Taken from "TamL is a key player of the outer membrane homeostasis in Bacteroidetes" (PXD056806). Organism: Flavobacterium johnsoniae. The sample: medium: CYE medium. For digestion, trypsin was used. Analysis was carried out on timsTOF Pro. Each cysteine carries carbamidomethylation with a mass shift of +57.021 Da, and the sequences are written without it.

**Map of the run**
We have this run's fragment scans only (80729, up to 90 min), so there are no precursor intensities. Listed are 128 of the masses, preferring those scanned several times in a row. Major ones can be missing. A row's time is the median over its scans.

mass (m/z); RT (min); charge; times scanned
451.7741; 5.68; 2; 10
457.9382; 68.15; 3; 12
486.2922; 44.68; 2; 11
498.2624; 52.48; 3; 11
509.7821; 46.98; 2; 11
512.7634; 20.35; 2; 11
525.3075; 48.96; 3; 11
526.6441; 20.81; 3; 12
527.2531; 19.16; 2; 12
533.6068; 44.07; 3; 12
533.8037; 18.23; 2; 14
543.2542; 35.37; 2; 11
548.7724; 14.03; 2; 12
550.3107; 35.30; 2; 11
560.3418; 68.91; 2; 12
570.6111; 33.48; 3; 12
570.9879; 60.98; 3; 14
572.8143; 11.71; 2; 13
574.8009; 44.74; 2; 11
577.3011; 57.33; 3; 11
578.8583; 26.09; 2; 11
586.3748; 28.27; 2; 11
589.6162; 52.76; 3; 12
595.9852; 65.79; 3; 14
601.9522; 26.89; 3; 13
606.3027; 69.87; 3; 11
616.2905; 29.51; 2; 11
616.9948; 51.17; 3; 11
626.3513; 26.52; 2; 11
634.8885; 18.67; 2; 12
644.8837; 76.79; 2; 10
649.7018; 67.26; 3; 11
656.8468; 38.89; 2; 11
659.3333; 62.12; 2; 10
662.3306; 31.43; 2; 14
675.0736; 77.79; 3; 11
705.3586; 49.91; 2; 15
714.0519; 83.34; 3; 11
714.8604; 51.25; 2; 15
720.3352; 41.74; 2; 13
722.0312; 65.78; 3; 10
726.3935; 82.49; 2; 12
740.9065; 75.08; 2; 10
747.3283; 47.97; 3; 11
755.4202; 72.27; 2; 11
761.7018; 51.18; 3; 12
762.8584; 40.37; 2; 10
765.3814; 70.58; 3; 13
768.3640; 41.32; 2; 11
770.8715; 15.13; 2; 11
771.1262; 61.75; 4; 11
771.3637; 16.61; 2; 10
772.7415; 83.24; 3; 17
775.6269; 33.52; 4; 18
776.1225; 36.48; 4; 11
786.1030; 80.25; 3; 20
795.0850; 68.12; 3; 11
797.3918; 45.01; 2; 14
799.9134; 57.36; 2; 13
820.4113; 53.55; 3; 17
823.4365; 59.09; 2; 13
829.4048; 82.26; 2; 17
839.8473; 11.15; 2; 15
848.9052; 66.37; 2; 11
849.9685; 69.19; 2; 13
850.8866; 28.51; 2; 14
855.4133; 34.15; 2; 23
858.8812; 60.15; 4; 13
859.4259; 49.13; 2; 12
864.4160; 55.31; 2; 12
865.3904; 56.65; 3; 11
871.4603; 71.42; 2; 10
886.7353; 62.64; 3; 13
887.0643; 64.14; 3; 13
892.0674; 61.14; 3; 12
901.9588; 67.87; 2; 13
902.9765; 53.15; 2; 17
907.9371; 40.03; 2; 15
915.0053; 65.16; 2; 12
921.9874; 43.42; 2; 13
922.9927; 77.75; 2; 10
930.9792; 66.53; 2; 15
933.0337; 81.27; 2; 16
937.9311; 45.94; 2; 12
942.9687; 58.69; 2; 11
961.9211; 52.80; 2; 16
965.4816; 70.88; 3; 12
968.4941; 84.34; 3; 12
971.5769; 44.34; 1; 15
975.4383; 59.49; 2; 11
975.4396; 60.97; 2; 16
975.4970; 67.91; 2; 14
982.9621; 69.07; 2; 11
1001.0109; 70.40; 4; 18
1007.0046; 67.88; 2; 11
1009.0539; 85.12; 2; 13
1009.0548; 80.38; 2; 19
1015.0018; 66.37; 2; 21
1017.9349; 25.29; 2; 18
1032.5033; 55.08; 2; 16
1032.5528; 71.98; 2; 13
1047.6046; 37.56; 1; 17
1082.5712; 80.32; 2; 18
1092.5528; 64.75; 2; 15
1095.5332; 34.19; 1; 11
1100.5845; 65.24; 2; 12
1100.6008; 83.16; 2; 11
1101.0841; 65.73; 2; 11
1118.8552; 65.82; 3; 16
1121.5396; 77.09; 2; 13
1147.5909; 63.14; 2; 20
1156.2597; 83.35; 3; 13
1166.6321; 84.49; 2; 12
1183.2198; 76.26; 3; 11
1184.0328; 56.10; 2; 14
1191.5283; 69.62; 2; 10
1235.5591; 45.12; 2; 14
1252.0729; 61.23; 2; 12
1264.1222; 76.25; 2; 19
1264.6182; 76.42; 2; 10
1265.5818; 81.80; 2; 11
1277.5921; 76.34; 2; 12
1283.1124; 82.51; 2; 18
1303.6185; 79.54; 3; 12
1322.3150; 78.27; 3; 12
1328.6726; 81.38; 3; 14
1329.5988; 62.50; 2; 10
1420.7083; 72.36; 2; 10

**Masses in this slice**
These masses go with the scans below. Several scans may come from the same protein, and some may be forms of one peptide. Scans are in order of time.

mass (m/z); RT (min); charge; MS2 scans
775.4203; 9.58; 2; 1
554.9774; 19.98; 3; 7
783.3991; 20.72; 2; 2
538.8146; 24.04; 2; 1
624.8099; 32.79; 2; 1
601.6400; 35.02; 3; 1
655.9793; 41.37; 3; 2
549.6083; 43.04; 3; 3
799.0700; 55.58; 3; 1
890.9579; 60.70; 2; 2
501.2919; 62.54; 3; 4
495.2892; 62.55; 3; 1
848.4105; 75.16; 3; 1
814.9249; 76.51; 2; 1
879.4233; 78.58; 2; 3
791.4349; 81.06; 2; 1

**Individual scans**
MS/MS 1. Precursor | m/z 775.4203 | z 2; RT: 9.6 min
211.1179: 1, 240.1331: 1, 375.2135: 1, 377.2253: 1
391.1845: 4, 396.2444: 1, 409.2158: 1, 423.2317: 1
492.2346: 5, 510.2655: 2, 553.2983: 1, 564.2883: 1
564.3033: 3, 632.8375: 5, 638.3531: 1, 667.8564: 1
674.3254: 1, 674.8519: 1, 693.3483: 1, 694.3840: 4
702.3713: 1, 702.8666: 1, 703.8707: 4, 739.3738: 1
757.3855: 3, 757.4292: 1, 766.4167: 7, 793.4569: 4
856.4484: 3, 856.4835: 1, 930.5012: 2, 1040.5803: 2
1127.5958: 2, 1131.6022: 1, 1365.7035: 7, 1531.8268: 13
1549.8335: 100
Best hit: ALTHSALVHKTDEK
Confidence in the match: 99%
Source protein: Large ribosomal subunit protein bL35 (rpmI, A5FP03)
Fragment assignments: 391.1845 y3; 409.2158 internal HSAL; 423.2317 b4; 492.2346 y4; 510.2655 b5; 564.3033 y10^2+; 632.8375 y11^2+; 674.8519 y12-17^2+; 694.3840 b7; 702.3713 b13^2+; 702.8666 b13^2+ 13C; 739.3738 y6-18; 757.3855 y6; 766.4167 p-18^2+; 793.4569 b8; 856.4484 y7; 930.5012 b9; 1040.5803 y9; 1127.5958 y10; 1365.7035 y12; 1549.8335 p

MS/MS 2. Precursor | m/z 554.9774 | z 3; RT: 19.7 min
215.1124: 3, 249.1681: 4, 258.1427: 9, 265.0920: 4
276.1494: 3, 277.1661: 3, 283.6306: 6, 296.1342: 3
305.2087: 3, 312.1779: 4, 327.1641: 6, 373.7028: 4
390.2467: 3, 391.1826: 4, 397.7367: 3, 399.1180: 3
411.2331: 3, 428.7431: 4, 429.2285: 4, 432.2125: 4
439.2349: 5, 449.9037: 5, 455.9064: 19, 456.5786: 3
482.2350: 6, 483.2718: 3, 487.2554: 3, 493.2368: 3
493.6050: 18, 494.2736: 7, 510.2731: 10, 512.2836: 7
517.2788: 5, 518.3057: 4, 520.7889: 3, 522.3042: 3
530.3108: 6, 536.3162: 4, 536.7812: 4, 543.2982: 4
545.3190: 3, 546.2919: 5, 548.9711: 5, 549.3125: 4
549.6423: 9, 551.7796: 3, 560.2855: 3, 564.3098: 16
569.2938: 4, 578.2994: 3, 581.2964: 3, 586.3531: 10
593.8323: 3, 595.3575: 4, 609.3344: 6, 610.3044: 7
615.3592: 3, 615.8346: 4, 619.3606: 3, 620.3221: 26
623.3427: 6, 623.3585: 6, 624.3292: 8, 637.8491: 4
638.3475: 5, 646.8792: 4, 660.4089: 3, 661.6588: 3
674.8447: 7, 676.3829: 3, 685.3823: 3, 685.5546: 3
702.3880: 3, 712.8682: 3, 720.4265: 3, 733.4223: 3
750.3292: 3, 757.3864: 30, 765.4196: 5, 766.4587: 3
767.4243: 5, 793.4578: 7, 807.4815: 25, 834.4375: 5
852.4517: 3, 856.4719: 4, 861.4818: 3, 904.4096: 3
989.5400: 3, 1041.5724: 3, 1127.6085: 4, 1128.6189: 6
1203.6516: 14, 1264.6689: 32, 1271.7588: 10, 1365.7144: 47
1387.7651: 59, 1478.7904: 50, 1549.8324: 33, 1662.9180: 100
Compared with scan 1, the neutral mass is about 113.08 Da heavier. Shared peaks include that scan's y3, y6, y10, y10^2+ and y12. Moved by the same mass: scan 1's b4 to 536.3162 (b5 here), b5 to 623.3585 (b6 here), b7 to 807.4815 (b8 here).
Best hit: LALTHSALVHKTDEK
Confidence in the match: 99%
Source protein: Large ribosomal subunit protein bL35 (rpmI, A5FP03)
Fragment assignments: 258.1427 y2-18; 296.1342 internal HSA; 312.1779 b6^2+; 391.1826 y3; 455.9064 y12^3+; 482.2350 internal HKTD; 493.6050 y13^3+; 512.2836 y9-17^2+; 518.3057 b5-18; 520.7889 y9^2+; 522.3042 b10^2+; 536.3162 b5; 548.9711 p-18^3+; 549.3125 p-17^3+; 564.3098 y10^2+; 586.3531 b11^2+; 595.3575 a6; 620.3221 y5; 623.3585 b6; 624.3292 y11-17^2+; 674.8447 y12-17^2+; 676.3829 b7-18; 685.3823 b13-18^2+; 757.3864 y6; 807.4815 b8; 1127.6085 y10; 1264.6689 y11; 1365.7144 y12; 1387.7651 b13; 1478.7904 y13; 1549.8324 y14; 1662.9180 p

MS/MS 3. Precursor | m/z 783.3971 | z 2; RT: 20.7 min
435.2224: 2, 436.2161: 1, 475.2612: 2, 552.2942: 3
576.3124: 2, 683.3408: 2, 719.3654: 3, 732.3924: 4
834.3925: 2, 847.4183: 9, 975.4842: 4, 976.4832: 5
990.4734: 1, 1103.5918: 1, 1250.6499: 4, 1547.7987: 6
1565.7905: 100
Best hit: ISDFKQDGVTAQTR
Confidence in the match: 99%
Source protein: Peptidase family M1, membrane alanine aminopeptidase (Fjoh_1191, A5FKP8)
Fragment assignments: 475.2612 y4; 552.2942 y10^2+; 576.3124 y5; 683.3408 y12^2+; 719.3654 b6; 732.3924 y7; 834.3925 b7; 847.4183 y8; 975.4842 y9; 990.4734 b9; 1103.5918 y10; 1250.6499 y11; 1565.7905 p

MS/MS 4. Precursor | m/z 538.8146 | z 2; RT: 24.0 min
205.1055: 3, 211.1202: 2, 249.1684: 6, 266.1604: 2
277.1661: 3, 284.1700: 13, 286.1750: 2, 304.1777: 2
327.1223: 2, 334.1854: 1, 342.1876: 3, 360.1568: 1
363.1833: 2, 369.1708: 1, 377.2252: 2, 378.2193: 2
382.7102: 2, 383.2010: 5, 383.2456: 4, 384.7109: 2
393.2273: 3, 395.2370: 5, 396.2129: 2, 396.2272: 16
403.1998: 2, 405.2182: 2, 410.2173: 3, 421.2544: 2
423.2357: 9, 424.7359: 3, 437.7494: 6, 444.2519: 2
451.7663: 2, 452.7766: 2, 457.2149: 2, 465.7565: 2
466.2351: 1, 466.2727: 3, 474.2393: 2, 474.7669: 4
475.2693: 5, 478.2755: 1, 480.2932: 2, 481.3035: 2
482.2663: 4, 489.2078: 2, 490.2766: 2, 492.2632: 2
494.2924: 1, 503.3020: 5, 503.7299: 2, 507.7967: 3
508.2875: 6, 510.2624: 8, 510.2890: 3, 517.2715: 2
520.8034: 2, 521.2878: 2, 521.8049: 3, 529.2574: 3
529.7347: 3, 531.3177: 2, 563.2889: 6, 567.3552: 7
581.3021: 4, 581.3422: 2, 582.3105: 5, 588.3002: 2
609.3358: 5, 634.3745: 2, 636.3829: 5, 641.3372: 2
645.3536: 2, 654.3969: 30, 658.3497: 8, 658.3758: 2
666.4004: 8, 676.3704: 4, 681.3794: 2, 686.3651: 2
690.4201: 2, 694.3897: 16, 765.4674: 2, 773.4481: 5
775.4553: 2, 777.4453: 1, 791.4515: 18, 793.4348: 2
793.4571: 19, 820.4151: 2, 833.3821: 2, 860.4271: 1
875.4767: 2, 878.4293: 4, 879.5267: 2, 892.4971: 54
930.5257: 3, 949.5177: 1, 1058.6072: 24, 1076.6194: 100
Compared with scan 1, this peptide measures about 473.21 Da lighter. Shared peaks include that scan's b4, b5, b7 and b8. Moved by the same mass, divided by the ion's charge: that scan's b13^2+ to 465.7565 (b9^2+ here), y6 to 284.1700 (y2 here), y7 to 383.2456 (y3 here), y9 to 567.3552 (y5 here), y10 to 654.3969 (y6 here).
Best hit: ALTHSALVHK
Confidence in the match: 99%
Source protein: Large ribosomal subunit protein bL35 (rpmI, A5FP03)
Fragment assignments: 266.1604 y2-18; 284.1700 y2; 286.1750 b3; 383.2456 y3; 395.2370 a4; 396.2272 y7^2+; 405.2182 b4-18; 421.2544 internal ALVH; 423.2357 b4; 437.7494 y8-18^2+; 465.7565 b9^2+; 492.2632 b5-18; 494.2924 y9-18^2+; 503.3020 y9^2+; 510.2624 b5; 563.2889 b6-18; 567.3552 y5; 581.3021 b6; 636.3829 y6-18; 654.3969 y6; 676.3704 b7-18; 694.3897 b7; 773.4481 y7-18; 775.4553 b8-18; 791.4515 y7; 793.4571 b8; 875.4767 y8-17; 892.4971 y8; 930.5257 b9; 1076.6194 p

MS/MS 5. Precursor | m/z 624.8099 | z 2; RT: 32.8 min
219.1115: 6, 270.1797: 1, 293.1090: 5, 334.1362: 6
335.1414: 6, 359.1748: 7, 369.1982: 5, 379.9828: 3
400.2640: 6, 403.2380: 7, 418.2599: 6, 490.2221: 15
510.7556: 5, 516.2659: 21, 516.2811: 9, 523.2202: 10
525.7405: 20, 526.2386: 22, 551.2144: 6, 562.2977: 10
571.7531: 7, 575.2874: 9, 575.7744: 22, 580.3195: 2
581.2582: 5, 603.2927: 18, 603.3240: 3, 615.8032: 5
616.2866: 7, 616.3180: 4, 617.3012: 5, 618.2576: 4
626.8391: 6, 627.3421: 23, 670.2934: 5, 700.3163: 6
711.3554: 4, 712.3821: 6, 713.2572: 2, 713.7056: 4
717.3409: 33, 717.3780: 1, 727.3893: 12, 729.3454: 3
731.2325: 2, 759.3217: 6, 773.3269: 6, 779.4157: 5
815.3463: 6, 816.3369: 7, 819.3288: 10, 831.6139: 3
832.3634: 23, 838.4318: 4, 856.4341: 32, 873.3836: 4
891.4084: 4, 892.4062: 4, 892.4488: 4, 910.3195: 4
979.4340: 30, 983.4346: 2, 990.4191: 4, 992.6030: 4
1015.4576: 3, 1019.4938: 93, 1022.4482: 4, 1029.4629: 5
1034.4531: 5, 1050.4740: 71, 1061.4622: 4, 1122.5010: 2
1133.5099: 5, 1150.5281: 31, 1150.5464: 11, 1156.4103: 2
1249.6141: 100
Best hit: VVAFDNSFHGR
Confidence in the match: 99%
Source protein: Aminotransferase (Fjoh_3433, A5FEC5)
Fragment assignments: 270.1797 b3; 334.1362 internal AFD; 359.1748 y6^2+; 369.1982 y3; 490.2221 y8^2+; 516.2659 y4; 525.7405 y9^2+; 526.2386 y9^2+ 13C; 603.2927 y5; 615.8032 p-18^2+; 616.2866 p-17^2+; 700.3163 y6-17; 717.3409 y6; 815.3463 y7-17; 832.3634 y7; 979.4340 y8; 1050.4740 y9
Likely interfering peptide: VMYEFYNRK, 2+, precursor 625.31. Ions: 523.2202 b4; 580.3195 y4; 670.2934 b5; 727.3893 y5; 856.4341 y6; 1019.4938 y7; 1150.5281 y8

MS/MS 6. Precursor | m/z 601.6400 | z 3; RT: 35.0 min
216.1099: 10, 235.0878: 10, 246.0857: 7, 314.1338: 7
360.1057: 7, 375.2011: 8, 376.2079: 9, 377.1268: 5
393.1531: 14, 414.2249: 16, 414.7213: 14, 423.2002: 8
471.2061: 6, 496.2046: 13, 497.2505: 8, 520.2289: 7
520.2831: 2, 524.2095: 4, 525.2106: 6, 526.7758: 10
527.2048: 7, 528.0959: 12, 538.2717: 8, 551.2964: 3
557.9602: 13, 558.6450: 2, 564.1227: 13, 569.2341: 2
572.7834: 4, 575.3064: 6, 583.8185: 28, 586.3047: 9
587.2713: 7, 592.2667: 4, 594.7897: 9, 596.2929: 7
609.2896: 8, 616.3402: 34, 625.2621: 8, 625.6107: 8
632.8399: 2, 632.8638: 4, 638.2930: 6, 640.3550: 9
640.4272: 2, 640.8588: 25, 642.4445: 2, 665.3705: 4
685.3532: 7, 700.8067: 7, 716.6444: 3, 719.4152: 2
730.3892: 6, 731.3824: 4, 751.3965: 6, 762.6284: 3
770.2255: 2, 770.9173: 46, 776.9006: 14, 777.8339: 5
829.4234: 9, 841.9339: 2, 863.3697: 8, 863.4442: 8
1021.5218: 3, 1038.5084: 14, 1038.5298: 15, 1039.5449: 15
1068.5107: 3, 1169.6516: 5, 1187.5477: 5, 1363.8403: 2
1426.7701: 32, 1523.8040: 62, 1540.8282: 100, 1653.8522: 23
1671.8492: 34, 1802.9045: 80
Best hit: MMNFIKPNPNPSEKR
Confidence in the match: 99%
Source protein: Peptidase family M1, membrane alanine aminopeptidase (Fjoh_1191, A5FKP8)
Fragment assignments: 314.1338 internal PSE; 360.1057 b3-17; 375.2011 internal NFI; 377.1268 b3; 414.2249 y7^2+; 423.2002 b7-17^2+; 496.2046 a4; 524.2095 b4; 557.9602 y14^3+; 575.3064 y10-17^2+; 583.8185 y10^2+; 616.3402 y5; 640.3550 y11^2+; 730.3892 y6; 770.9173 y13^2+; 1021.5218 y9-17; 1038.5298 y9; 1187.5477 b10; 1426.7701 y12; 1523.8040 y13-17; 1540.8282 y13; 1653.8522 y14-18; 1671.8492 y14; 1802.9045 p

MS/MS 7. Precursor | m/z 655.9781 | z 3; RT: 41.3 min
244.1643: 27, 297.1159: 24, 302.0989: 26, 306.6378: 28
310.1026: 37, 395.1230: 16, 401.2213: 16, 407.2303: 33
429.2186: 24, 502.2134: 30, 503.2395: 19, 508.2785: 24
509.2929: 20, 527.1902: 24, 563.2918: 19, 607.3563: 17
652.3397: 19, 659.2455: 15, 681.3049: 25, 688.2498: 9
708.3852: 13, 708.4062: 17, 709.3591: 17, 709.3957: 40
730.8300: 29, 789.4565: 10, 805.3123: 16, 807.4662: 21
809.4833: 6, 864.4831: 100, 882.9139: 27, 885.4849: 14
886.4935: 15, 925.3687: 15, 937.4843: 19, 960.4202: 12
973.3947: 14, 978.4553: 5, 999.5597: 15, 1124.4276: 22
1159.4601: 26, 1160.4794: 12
Best hit: NSIGHGYEDEGVTVTYPK
Confidence in the match: 99%
Source protein: Peptidase family M1, membrane alanine aminopeptidase (Fjoh_1191, A5FKP8)
Fragment assignments: 244.1643 y2; 302.0989 internal DEG; 407.2303 y3; 508.2785 y4; 607.3563 y5; 708.3852 y6; 789.4565 y7-18; 807.4662 y7; 864.4831 y8; 882.9139 y16^2+; 973.3947 b9; 1159.4601 b11

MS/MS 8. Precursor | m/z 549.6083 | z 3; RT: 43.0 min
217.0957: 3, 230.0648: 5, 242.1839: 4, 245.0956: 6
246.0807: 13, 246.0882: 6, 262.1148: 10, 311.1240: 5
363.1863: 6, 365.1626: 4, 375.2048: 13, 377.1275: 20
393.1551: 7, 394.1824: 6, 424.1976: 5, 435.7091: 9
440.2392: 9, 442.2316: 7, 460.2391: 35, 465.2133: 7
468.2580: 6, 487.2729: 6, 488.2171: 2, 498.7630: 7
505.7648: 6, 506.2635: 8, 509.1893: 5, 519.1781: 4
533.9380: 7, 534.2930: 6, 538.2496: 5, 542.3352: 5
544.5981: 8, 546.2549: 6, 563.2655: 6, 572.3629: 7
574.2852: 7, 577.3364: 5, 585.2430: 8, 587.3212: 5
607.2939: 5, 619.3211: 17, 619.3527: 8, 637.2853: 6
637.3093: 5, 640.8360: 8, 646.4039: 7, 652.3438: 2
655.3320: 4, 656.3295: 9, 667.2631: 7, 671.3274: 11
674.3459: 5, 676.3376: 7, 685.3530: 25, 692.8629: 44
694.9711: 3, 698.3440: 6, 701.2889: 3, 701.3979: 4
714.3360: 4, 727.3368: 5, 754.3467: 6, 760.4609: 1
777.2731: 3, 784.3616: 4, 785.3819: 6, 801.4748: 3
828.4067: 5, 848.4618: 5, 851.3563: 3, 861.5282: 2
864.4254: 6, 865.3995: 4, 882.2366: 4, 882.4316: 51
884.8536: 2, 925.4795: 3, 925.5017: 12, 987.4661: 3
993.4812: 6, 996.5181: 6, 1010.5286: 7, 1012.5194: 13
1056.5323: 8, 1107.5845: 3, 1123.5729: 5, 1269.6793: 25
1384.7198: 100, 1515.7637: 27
Compared with scan 6, this peptide measures about 156.10 Da lighter. The peaks in common include that scan's b3. Shifted by that mass, divided by the ion's charge: scan 6's y5 to 460.2391 (y4 here), y6 to 574.2852 (y5 here), y9 to 882.4316 (y8 here), y10^2+ to 505.7648 (y9^2+ here), y13 to 1384.7198 (y12 here).
Best hit: MMNFIKPNPNPSEK
Confidence in the match: 99%
Source protein: Peptidase family M1, membrane alanine aminopeptidase (Fjoh_1191, A5FKP8)
Fragment assignments: 242.1839 internal IK; 246.0882 internal MN; 363.1863 y3; 375.2048 internal NFI; 377.1275 b3; 442.2316 y4-18; 460.2391 y4; 505.7648 y9^2+; 574.2852 y5; 637.2853 b5; 671.3274 y6; 692.8629 y12^2+; 785.3819 y7; 864.4254 y8-18; 865.3995 y8-17; 882.4316 y8; 993.4812 y9-17; 1010.5286 y9; 1384.7198 y12; 1515.7637 y13

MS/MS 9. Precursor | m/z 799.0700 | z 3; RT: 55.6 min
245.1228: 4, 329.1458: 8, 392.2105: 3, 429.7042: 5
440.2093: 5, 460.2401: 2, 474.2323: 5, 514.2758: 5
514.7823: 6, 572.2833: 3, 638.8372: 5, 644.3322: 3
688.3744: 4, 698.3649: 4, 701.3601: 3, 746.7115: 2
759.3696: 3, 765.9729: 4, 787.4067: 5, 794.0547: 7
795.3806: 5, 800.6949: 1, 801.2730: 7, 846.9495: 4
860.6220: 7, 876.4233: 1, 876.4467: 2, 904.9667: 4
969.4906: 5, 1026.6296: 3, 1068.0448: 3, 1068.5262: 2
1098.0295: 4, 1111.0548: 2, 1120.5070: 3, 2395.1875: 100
Best hit: ASSTIENPKPHLVFDDGLPDSR
Confidence in the match: 90%
Source protein: Transcriptional regulator, GntR family (Fjoh_4138, A5FCC5)
Fragment assignments: 245.1228 y2-17; 329.1458 b4-18; 460.2401 b5; 474.2323 y4; 644.3322 y6; 759.3696 y7; 846.9495 y15^2+; 876.4233 b16^2+; 1111.0548 b21^2+; 1120.5070 y10; 2395.1875 p

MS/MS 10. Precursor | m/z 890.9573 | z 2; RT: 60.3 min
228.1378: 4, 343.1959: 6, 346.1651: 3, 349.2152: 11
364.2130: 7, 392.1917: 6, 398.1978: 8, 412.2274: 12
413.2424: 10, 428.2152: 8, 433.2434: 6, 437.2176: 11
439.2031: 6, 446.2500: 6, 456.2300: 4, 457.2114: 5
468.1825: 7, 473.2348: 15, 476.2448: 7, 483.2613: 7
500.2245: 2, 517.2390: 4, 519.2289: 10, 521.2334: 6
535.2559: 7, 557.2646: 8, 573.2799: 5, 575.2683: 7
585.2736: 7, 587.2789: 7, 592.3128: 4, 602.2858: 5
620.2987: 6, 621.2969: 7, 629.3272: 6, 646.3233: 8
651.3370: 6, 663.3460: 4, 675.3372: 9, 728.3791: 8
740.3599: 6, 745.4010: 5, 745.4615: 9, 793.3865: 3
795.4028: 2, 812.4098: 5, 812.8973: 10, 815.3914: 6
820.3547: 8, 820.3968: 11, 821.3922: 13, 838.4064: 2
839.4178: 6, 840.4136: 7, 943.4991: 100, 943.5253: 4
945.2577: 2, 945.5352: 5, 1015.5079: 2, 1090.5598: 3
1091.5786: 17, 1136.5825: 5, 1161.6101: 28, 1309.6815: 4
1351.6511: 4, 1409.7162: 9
Best hit: GVSQTFAFPTVYAHQK
Confidence in the match: 99%
Source protein: Heavy metal efflux pump, CzcA family (Fjoh_3933, A5FCY3)
Fragment assignments: 412.2274 y3; 473.2348 b5; 483.2613 y4; 500.2245 internal YAHQ; 602.2858 b6-18; 620.2987 b6; 646.3233 y5; 728.3791 y6-17; 745.4010 y6; 812.8973 y14^2+; 820.3968 b8-18; 821.3922 b8-17; 838.4064 b8; 943.4991 y8; 1090.5598 y9; 1161.6101 y10; 1351.6511 b13-18; 1409.7162 y12

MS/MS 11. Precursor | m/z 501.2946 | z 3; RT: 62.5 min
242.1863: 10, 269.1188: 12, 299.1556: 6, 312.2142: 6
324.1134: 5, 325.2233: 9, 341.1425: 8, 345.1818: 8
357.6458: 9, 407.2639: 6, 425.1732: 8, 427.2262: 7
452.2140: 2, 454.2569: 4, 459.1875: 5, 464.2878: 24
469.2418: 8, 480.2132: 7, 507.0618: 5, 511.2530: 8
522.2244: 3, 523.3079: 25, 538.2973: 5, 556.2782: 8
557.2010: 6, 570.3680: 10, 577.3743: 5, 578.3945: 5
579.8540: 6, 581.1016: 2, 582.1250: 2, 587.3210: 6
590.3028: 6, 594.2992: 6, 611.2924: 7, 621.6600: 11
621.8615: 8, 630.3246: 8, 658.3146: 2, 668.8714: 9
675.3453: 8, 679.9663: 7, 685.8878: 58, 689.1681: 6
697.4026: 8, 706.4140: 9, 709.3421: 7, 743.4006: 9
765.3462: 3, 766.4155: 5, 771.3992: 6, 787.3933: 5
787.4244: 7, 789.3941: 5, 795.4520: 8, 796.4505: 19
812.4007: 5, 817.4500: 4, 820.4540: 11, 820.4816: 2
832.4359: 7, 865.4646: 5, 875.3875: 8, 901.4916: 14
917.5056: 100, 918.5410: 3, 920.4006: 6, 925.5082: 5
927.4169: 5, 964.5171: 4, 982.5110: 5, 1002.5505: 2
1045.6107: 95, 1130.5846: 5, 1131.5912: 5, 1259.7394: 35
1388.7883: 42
Best hit: IETLKPNEIGFLK
Confidence in the match: 99%
Source protein: Peptidase family M1, membrane alanine aminopeptidase (Fjoh_1191, A5FKP8)
Fragment assignments: 242.1863 y2-18; 407.2639 y3; 454.2569 b8-18^2+; 464.2878 y4; 469.2418 internal KPNE; 511.2530 internal PNEIG; 523.3079 y9^2+; 577.3743 y5; 579.8540 y10^2+; 621.8615 y11-17^2+; 685.8878 y12-18^2+; 706.4140 y6; 796.4505 b7; 820.4540 y7; 917.5056 y8; 925.5082 b8; 1045.6107 y9; 1259.7394 y11; 1388.7883 y12

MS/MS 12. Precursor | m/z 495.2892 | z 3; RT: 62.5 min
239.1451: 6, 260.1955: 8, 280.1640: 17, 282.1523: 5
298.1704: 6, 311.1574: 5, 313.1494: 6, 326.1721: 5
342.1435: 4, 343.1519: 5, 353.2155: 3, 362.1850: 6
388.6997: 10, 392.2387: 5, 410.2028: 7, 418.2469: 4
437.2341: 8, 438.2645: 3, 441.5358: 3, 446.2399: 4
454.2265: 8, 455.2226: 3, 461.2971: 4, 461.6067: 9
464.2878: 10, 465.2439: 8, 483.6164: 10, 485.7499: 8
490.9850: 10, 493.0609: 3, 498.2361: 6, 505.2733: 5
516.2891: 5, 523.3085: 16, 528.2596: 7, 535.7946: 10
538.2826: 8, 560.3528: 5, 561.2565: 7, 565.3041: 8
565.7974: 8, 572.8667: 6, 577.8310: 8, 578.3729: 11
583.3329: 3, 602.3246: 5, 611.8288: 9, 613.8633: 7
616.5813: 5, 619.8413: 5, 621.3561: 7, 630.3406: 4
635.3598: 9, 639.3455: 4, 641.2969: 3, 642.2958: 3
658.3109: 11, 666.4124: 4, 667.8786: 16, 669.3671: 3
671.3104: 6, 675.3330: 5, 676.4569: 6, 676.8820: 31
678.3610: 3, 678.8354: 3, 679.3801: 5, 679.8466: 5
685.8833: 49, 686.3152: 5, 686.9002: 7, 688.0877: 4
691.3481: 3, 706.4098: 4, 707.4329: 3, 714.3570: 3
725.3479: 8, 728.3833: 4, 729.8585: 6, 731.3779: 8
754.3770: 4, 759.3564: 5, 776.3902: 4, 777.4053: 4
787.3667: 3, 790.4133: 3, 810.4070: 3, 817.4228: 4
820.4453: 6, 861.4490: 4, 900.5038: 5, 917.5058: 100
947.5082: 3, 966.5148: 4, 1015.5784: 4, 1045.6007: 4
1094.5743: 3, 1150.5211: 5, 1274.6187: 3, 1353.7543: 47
Compared with scan 11, the neutral mass is about 18.02 Da lighter. The peaks in common include that scan's y4, y6, y7, y8, y9 and y9^2+.
Best hit: IET(-h2o)LKPNEIGFLK
Confidence in the match: 80%
Runners-up: IE(-h2o)TLKPNEIGFLK [5%]
The fragments leave the site open.
Source protein: Peptidase family M1, membrane alanine aminopeptidase (Fjoh_1191, A5FKP8)
Fragment assignments for the first candidate: 260.1955 y2; 298.1704 a3; 326.1721 b3; 454.2265 internal PNEI; 464.2878 y4; 523.3085 y9^2+; 560.3528 y5-17; 621.3561 y11^2+; 669.3671 b12^2+; 676.8820 y12-18^2+; 685.8833 y12^2+; 706.4098 y6; 820.4453 y7; 917.5058 y8; 1045.6007 y9; 1353.7543 y12-17

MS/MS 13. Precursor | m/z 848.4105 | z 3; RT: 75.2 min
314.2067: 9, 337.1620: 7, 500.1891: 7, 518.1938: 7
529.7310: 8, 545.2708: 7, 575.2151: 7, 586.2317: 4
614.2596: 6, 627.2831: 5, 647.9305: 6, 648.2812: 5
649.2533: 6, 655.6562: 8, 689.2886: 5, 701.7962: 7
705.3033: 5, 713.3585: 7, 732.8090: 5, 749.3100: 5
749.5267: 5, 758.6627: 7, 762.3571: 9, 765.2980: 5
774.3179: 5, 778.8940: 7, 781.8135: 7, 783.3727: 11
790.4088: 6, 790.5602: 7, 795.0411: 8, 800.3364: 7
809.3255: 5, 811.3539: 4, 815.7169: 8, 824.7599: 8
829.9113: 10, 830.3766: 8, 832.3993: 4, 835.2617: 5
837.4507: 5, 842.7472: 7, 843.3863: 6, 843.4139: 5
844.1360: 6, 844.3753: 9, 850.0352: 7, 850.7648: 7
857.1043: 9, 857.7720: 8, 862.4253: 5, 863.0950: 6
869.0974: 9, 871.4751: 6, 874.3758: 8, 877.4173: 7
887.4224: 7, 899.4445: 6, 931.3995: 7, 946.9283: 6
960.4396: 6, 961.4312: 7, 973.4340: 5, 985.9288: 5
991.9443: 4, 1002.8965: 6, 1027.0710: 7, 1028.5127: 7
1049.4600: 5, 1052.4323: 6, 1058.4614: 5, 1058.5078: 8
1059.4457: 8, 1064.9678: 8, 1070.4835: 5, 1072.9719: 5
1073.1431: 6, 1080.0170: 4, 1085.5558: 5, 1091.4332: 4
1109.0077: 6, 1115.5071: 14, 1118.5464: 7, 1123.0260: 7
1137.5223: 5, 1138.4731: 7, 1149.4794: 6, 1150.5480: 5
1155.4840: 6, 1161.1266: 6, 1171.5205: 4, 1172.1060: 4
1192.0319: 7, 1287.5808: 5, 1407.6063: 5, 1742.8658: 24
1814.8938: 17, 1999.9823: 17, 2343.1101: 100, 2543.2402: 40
Best hit: TVLDDWAWAQQNYSFTIDKNK
Confidence in the match: 90%
Source protein: Peptidase family M1, membrane alanine aminopeptidase (Fjoh_1191, A5FKP8)
Fragment assignments: 314.2067 b3; 778.8940 y13^2+; 783.3727 b7-18; 842.7472 p-17^3+; 1058.5078 b9; 1115.5071 y18^2+; 1742.8658 y14; 1999.9823 y16; 2343.1101 y19; 2543.2402 p

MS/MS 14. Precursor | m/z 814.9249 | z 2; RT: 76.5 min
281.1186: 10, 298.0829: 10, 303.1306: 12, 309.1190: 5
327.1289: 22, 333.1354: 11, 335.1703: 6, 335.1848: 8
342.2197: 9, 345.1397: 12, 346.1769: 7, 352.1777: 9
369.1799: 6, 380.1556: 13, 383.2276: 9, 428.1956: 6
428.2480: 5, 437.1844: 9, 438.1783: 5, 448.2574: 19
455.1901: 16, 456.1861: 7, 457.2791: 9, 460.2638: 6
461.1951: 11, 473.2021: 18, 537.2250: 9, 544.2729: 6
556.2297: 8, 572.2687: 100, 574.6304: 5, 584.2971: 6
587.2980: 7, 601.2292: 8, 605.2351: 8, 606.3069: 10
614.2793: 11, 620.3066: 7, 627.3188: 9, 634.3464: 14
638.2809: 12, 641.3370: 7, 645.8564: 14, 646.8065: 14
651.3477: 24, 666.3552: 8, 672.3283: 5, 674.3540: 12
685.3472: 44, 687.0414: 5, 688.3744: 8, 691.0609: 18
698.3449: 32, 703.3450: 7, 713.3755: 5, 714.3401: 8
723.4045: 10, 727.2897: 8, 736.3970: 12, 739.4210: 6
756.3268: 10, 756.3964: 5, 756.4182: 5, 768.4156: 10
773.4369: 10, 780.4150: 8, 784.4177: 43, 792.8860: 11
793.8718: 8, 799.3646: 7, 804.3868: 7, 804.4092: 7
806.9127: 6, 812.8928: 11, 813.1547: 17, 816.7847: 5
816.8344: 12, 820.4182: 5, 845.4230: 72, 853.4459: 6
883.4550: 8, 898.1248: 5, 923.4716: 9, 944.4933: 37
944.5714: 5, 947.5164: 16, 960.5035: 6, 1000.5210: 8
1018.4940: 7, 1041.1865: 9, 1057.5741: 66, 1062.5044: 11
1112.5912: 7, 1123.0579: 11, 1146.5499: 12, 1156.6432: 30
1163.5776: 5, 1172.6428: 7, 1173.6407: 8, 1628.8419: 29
Best hit: not identified

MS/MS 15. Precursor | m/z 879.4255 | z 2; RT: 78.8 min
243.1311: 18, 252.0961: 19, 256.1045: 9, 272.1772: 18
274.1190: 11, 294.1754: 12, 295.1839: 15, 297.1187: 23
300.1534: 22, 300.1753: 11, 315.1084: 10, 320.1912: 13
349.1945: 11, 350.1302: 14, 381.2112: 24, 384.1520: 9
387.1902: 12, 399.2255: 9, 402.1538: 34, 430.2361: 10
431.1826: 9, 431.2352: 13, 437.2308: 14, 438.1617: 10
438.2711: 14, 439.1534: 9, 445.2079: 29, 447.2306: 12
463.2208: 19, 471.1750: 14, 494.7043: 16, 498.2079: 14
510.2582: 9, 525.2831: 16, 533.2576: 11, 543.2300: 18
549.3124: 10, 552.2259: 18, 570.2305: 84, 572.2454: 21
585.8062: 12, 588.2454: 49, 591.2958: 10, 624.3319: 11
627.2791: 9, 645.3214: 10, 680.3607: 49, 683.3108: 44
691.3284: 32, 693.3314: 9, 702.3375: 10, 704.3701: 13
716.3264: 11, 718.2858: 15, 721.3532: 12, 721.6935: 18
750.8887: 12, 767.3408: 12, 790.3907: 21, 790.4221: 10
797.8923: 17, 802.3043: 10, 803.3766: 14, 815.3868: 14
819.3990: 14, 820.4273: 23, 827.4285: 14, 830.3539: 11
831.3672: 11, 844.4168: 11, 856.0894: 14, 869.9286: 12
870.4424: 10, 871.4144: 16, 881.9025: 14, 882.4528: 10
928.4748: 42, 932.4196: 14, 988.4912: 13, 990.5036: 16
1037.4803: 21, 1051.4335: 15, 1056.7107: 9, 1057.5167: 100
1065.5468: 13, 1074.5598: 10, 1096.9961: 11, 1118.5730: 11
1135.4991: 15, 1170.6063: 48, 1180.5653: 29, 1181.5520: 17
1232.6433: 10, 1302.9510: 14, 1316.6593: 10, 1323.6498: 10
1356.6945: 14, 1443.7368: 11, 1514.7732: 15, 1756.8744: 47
Best hit: ENASWIETFGLESFK
Confidence in the match: 99%
Source protein: MFS transporter, NHS family, xanthosine permease (SAMN05444388_11599, A0A1M5V203)
Fragment assignments: 294.1754 y2; 297.1187 b3-18; 300.1534 internal GLE; 381.2112 y3; 384.1520 b4-18; 387.1902 internal GLES; 510.2582 y4; 570.2305 b5-18; 585.8062 y10^2+; 588.2454 b5; 680.3607 y6; 683.3108 b6-18; 827.4285 y7; 830.3539 b7; 928.4748 y8; 1057.5167 y9; 1135.4991 b10; 1170.6063 y10; 1356.6945 y11; 1443.7368 y12; 1514.7732 y13
Likely interfering peptide: IFSDIDVFDIEVDTK, 2+, precursor 878.44. Ions: 463.2208 b4; 591.2958 y5; 691.3284 b6; 1065.5468 y9; 1180.5653 y10

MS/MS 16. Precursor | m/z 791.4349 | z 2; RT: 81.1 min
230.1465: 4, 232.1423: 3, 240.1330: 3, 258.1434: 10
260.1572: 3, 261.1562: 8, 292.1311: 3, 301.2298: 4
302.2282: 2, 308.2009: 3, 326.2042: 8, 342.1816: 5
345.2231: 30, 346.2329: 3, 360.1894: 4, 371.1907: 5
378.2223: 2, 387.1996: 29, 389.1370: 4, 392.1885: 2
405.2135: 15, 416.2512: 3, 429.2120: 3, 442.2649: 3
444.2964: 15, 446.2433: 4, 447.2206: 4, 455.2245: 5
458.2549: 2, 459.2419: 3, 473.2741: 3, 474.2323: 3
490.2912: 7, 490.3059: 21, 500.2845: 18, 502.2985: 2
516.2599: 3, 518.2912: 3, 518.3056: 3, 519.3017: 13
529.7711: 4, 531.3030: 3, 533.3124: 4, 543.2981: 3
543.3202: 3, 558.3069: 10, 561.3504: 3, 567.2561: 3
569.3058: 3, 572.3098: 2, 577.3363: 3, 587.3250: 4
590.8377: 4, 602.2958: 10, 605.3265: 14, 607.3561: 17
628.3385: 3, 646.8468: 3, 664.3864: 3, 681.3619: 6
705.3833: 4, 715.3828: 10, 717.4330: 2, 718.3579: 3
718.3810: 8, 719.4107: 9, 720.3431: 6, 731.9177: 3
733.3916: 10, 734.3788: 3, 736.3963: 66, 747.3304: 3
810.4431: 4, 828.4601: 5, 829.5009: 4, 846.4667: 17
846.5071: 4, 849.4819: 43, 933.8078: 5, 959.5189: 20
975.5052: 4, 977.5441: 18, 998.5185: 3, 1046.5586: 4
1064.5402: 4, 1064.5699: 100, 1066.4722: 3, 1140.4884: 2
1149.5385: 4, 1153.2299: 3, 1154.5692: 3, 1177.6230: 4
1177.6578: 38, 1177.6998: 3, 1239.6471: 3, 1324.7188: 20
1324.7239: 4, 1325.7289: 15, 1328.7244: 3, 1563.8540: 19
Best hit: GSIFLSQLEYVIGR
Confidence in the match: 99%
Source protein: Peptidase family M1, membrane alanine aminopeptidase (Fjoh_1191, A5FKP8)
Fragment assignments: 230.1465 a3; 232.1423 y2; 240.1330 b3-18; 258.1434 b3; 345.2231 y3; 371.1907 internal QLE; 387.1996 b4-18; 405.2135 b4; 442.2649 internal LSQL; 444.2964 y4; 500.2845 b5-18; 518.2912 b5; 577.3363 a6; 587.3250 b6-18; 605.3265 b6; 607.3561 y5; 715.3828 b7-18; 718.3810 y6-18; 719.4107 y12^2+; 733.3916 b7; 736.3963 y6; 828.4601 b8-18; 846.4667 b8; 849.4819 y7; 959.5189 y8-18; 975.5052 b9; 977.5441 y8; 1046.5586 y9-18; 1064.5699 y9; 1177.6578 y10; 1324.7239 y11

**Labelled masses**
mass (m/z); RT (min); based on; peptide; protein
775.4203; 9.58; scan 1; ALTHSALVHKTDEK; rpmI
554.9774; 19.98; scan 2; LALTHSALVHKTDEK; rpmI
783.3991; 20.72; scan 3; ISDFKQDGVTAQTR; Peptidase family M1, membrane alanine aminopeptidase (A5FKP8)
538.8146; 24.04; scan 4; ALTHSALVHK; rpmI
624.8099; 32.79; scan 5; VVAFDNSFHGR; Aminotransferase (A5FEC5)
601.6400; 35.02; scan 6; MMNFIKPNPNPSEKR; Peptidase family M1, membrane alanine aminopeptidase (A5FKP8)
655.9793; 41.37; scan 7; NSIGHGYEDEGVTVTYPK; Peptidase family M1, membrane alanine aminopeptidase (A5FKP8)
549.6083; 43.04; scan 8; MMNFIKPNPNPSEK; Peptidase family M1, membrane alanine aminopeptidase (A5FKP8)
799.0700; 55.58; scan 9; ASSTIENPKPHLVFDDGLPDSR; Transcriptional regulator, GntR family (A5FCC5)
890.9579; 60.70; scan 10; GVSQTFAFPTVYAHQK; Heavy metal efflux pump, CzcA family (A5FCY3)
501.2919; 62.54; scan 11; IETLKPNEIGFLK; Peptidase family M1, membrane alanine aminopeptidase (A5FKP8)
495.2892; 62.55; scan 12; IET(-h2o)LKPNEIGFLK (site uncertain); Peptidase family M1, membrane alanine aminopeptidase (A5FKP8)
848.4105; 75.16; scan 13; TVLDDWAWAQQNYSFTIDKNK; Peptidase family M1, membrane alanine aminopeptidase (A5FKP8)
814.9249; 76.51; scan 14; unknown; -
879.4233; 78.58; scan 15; ENASWIETFGLESFK; MFS transporter, NHS family, xanthosine permease (A0A1M5V203)
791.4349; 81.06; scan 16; GSIFLSQLEYVIGR; Peptidase family M1, membrane alanine aminopeptidase (A5FKP8)

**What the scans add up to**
- Scans 1, 2 and 4: 3 peptides of Large ribosomal subunit protein bL35 (rpmI, A5FP03). These scans cover residues 42-56 of its 65 residues.
- Scans 3, 6, 7, 8, 11, 12, 13 and 16: 7 peptides of Peptidase family M1, membrane alanine aminopeptidase (Fjoh_1191, A5FKP8). These scans cover residues 123-149, 252-269, 467-480 and 578-613 of its 640 residues.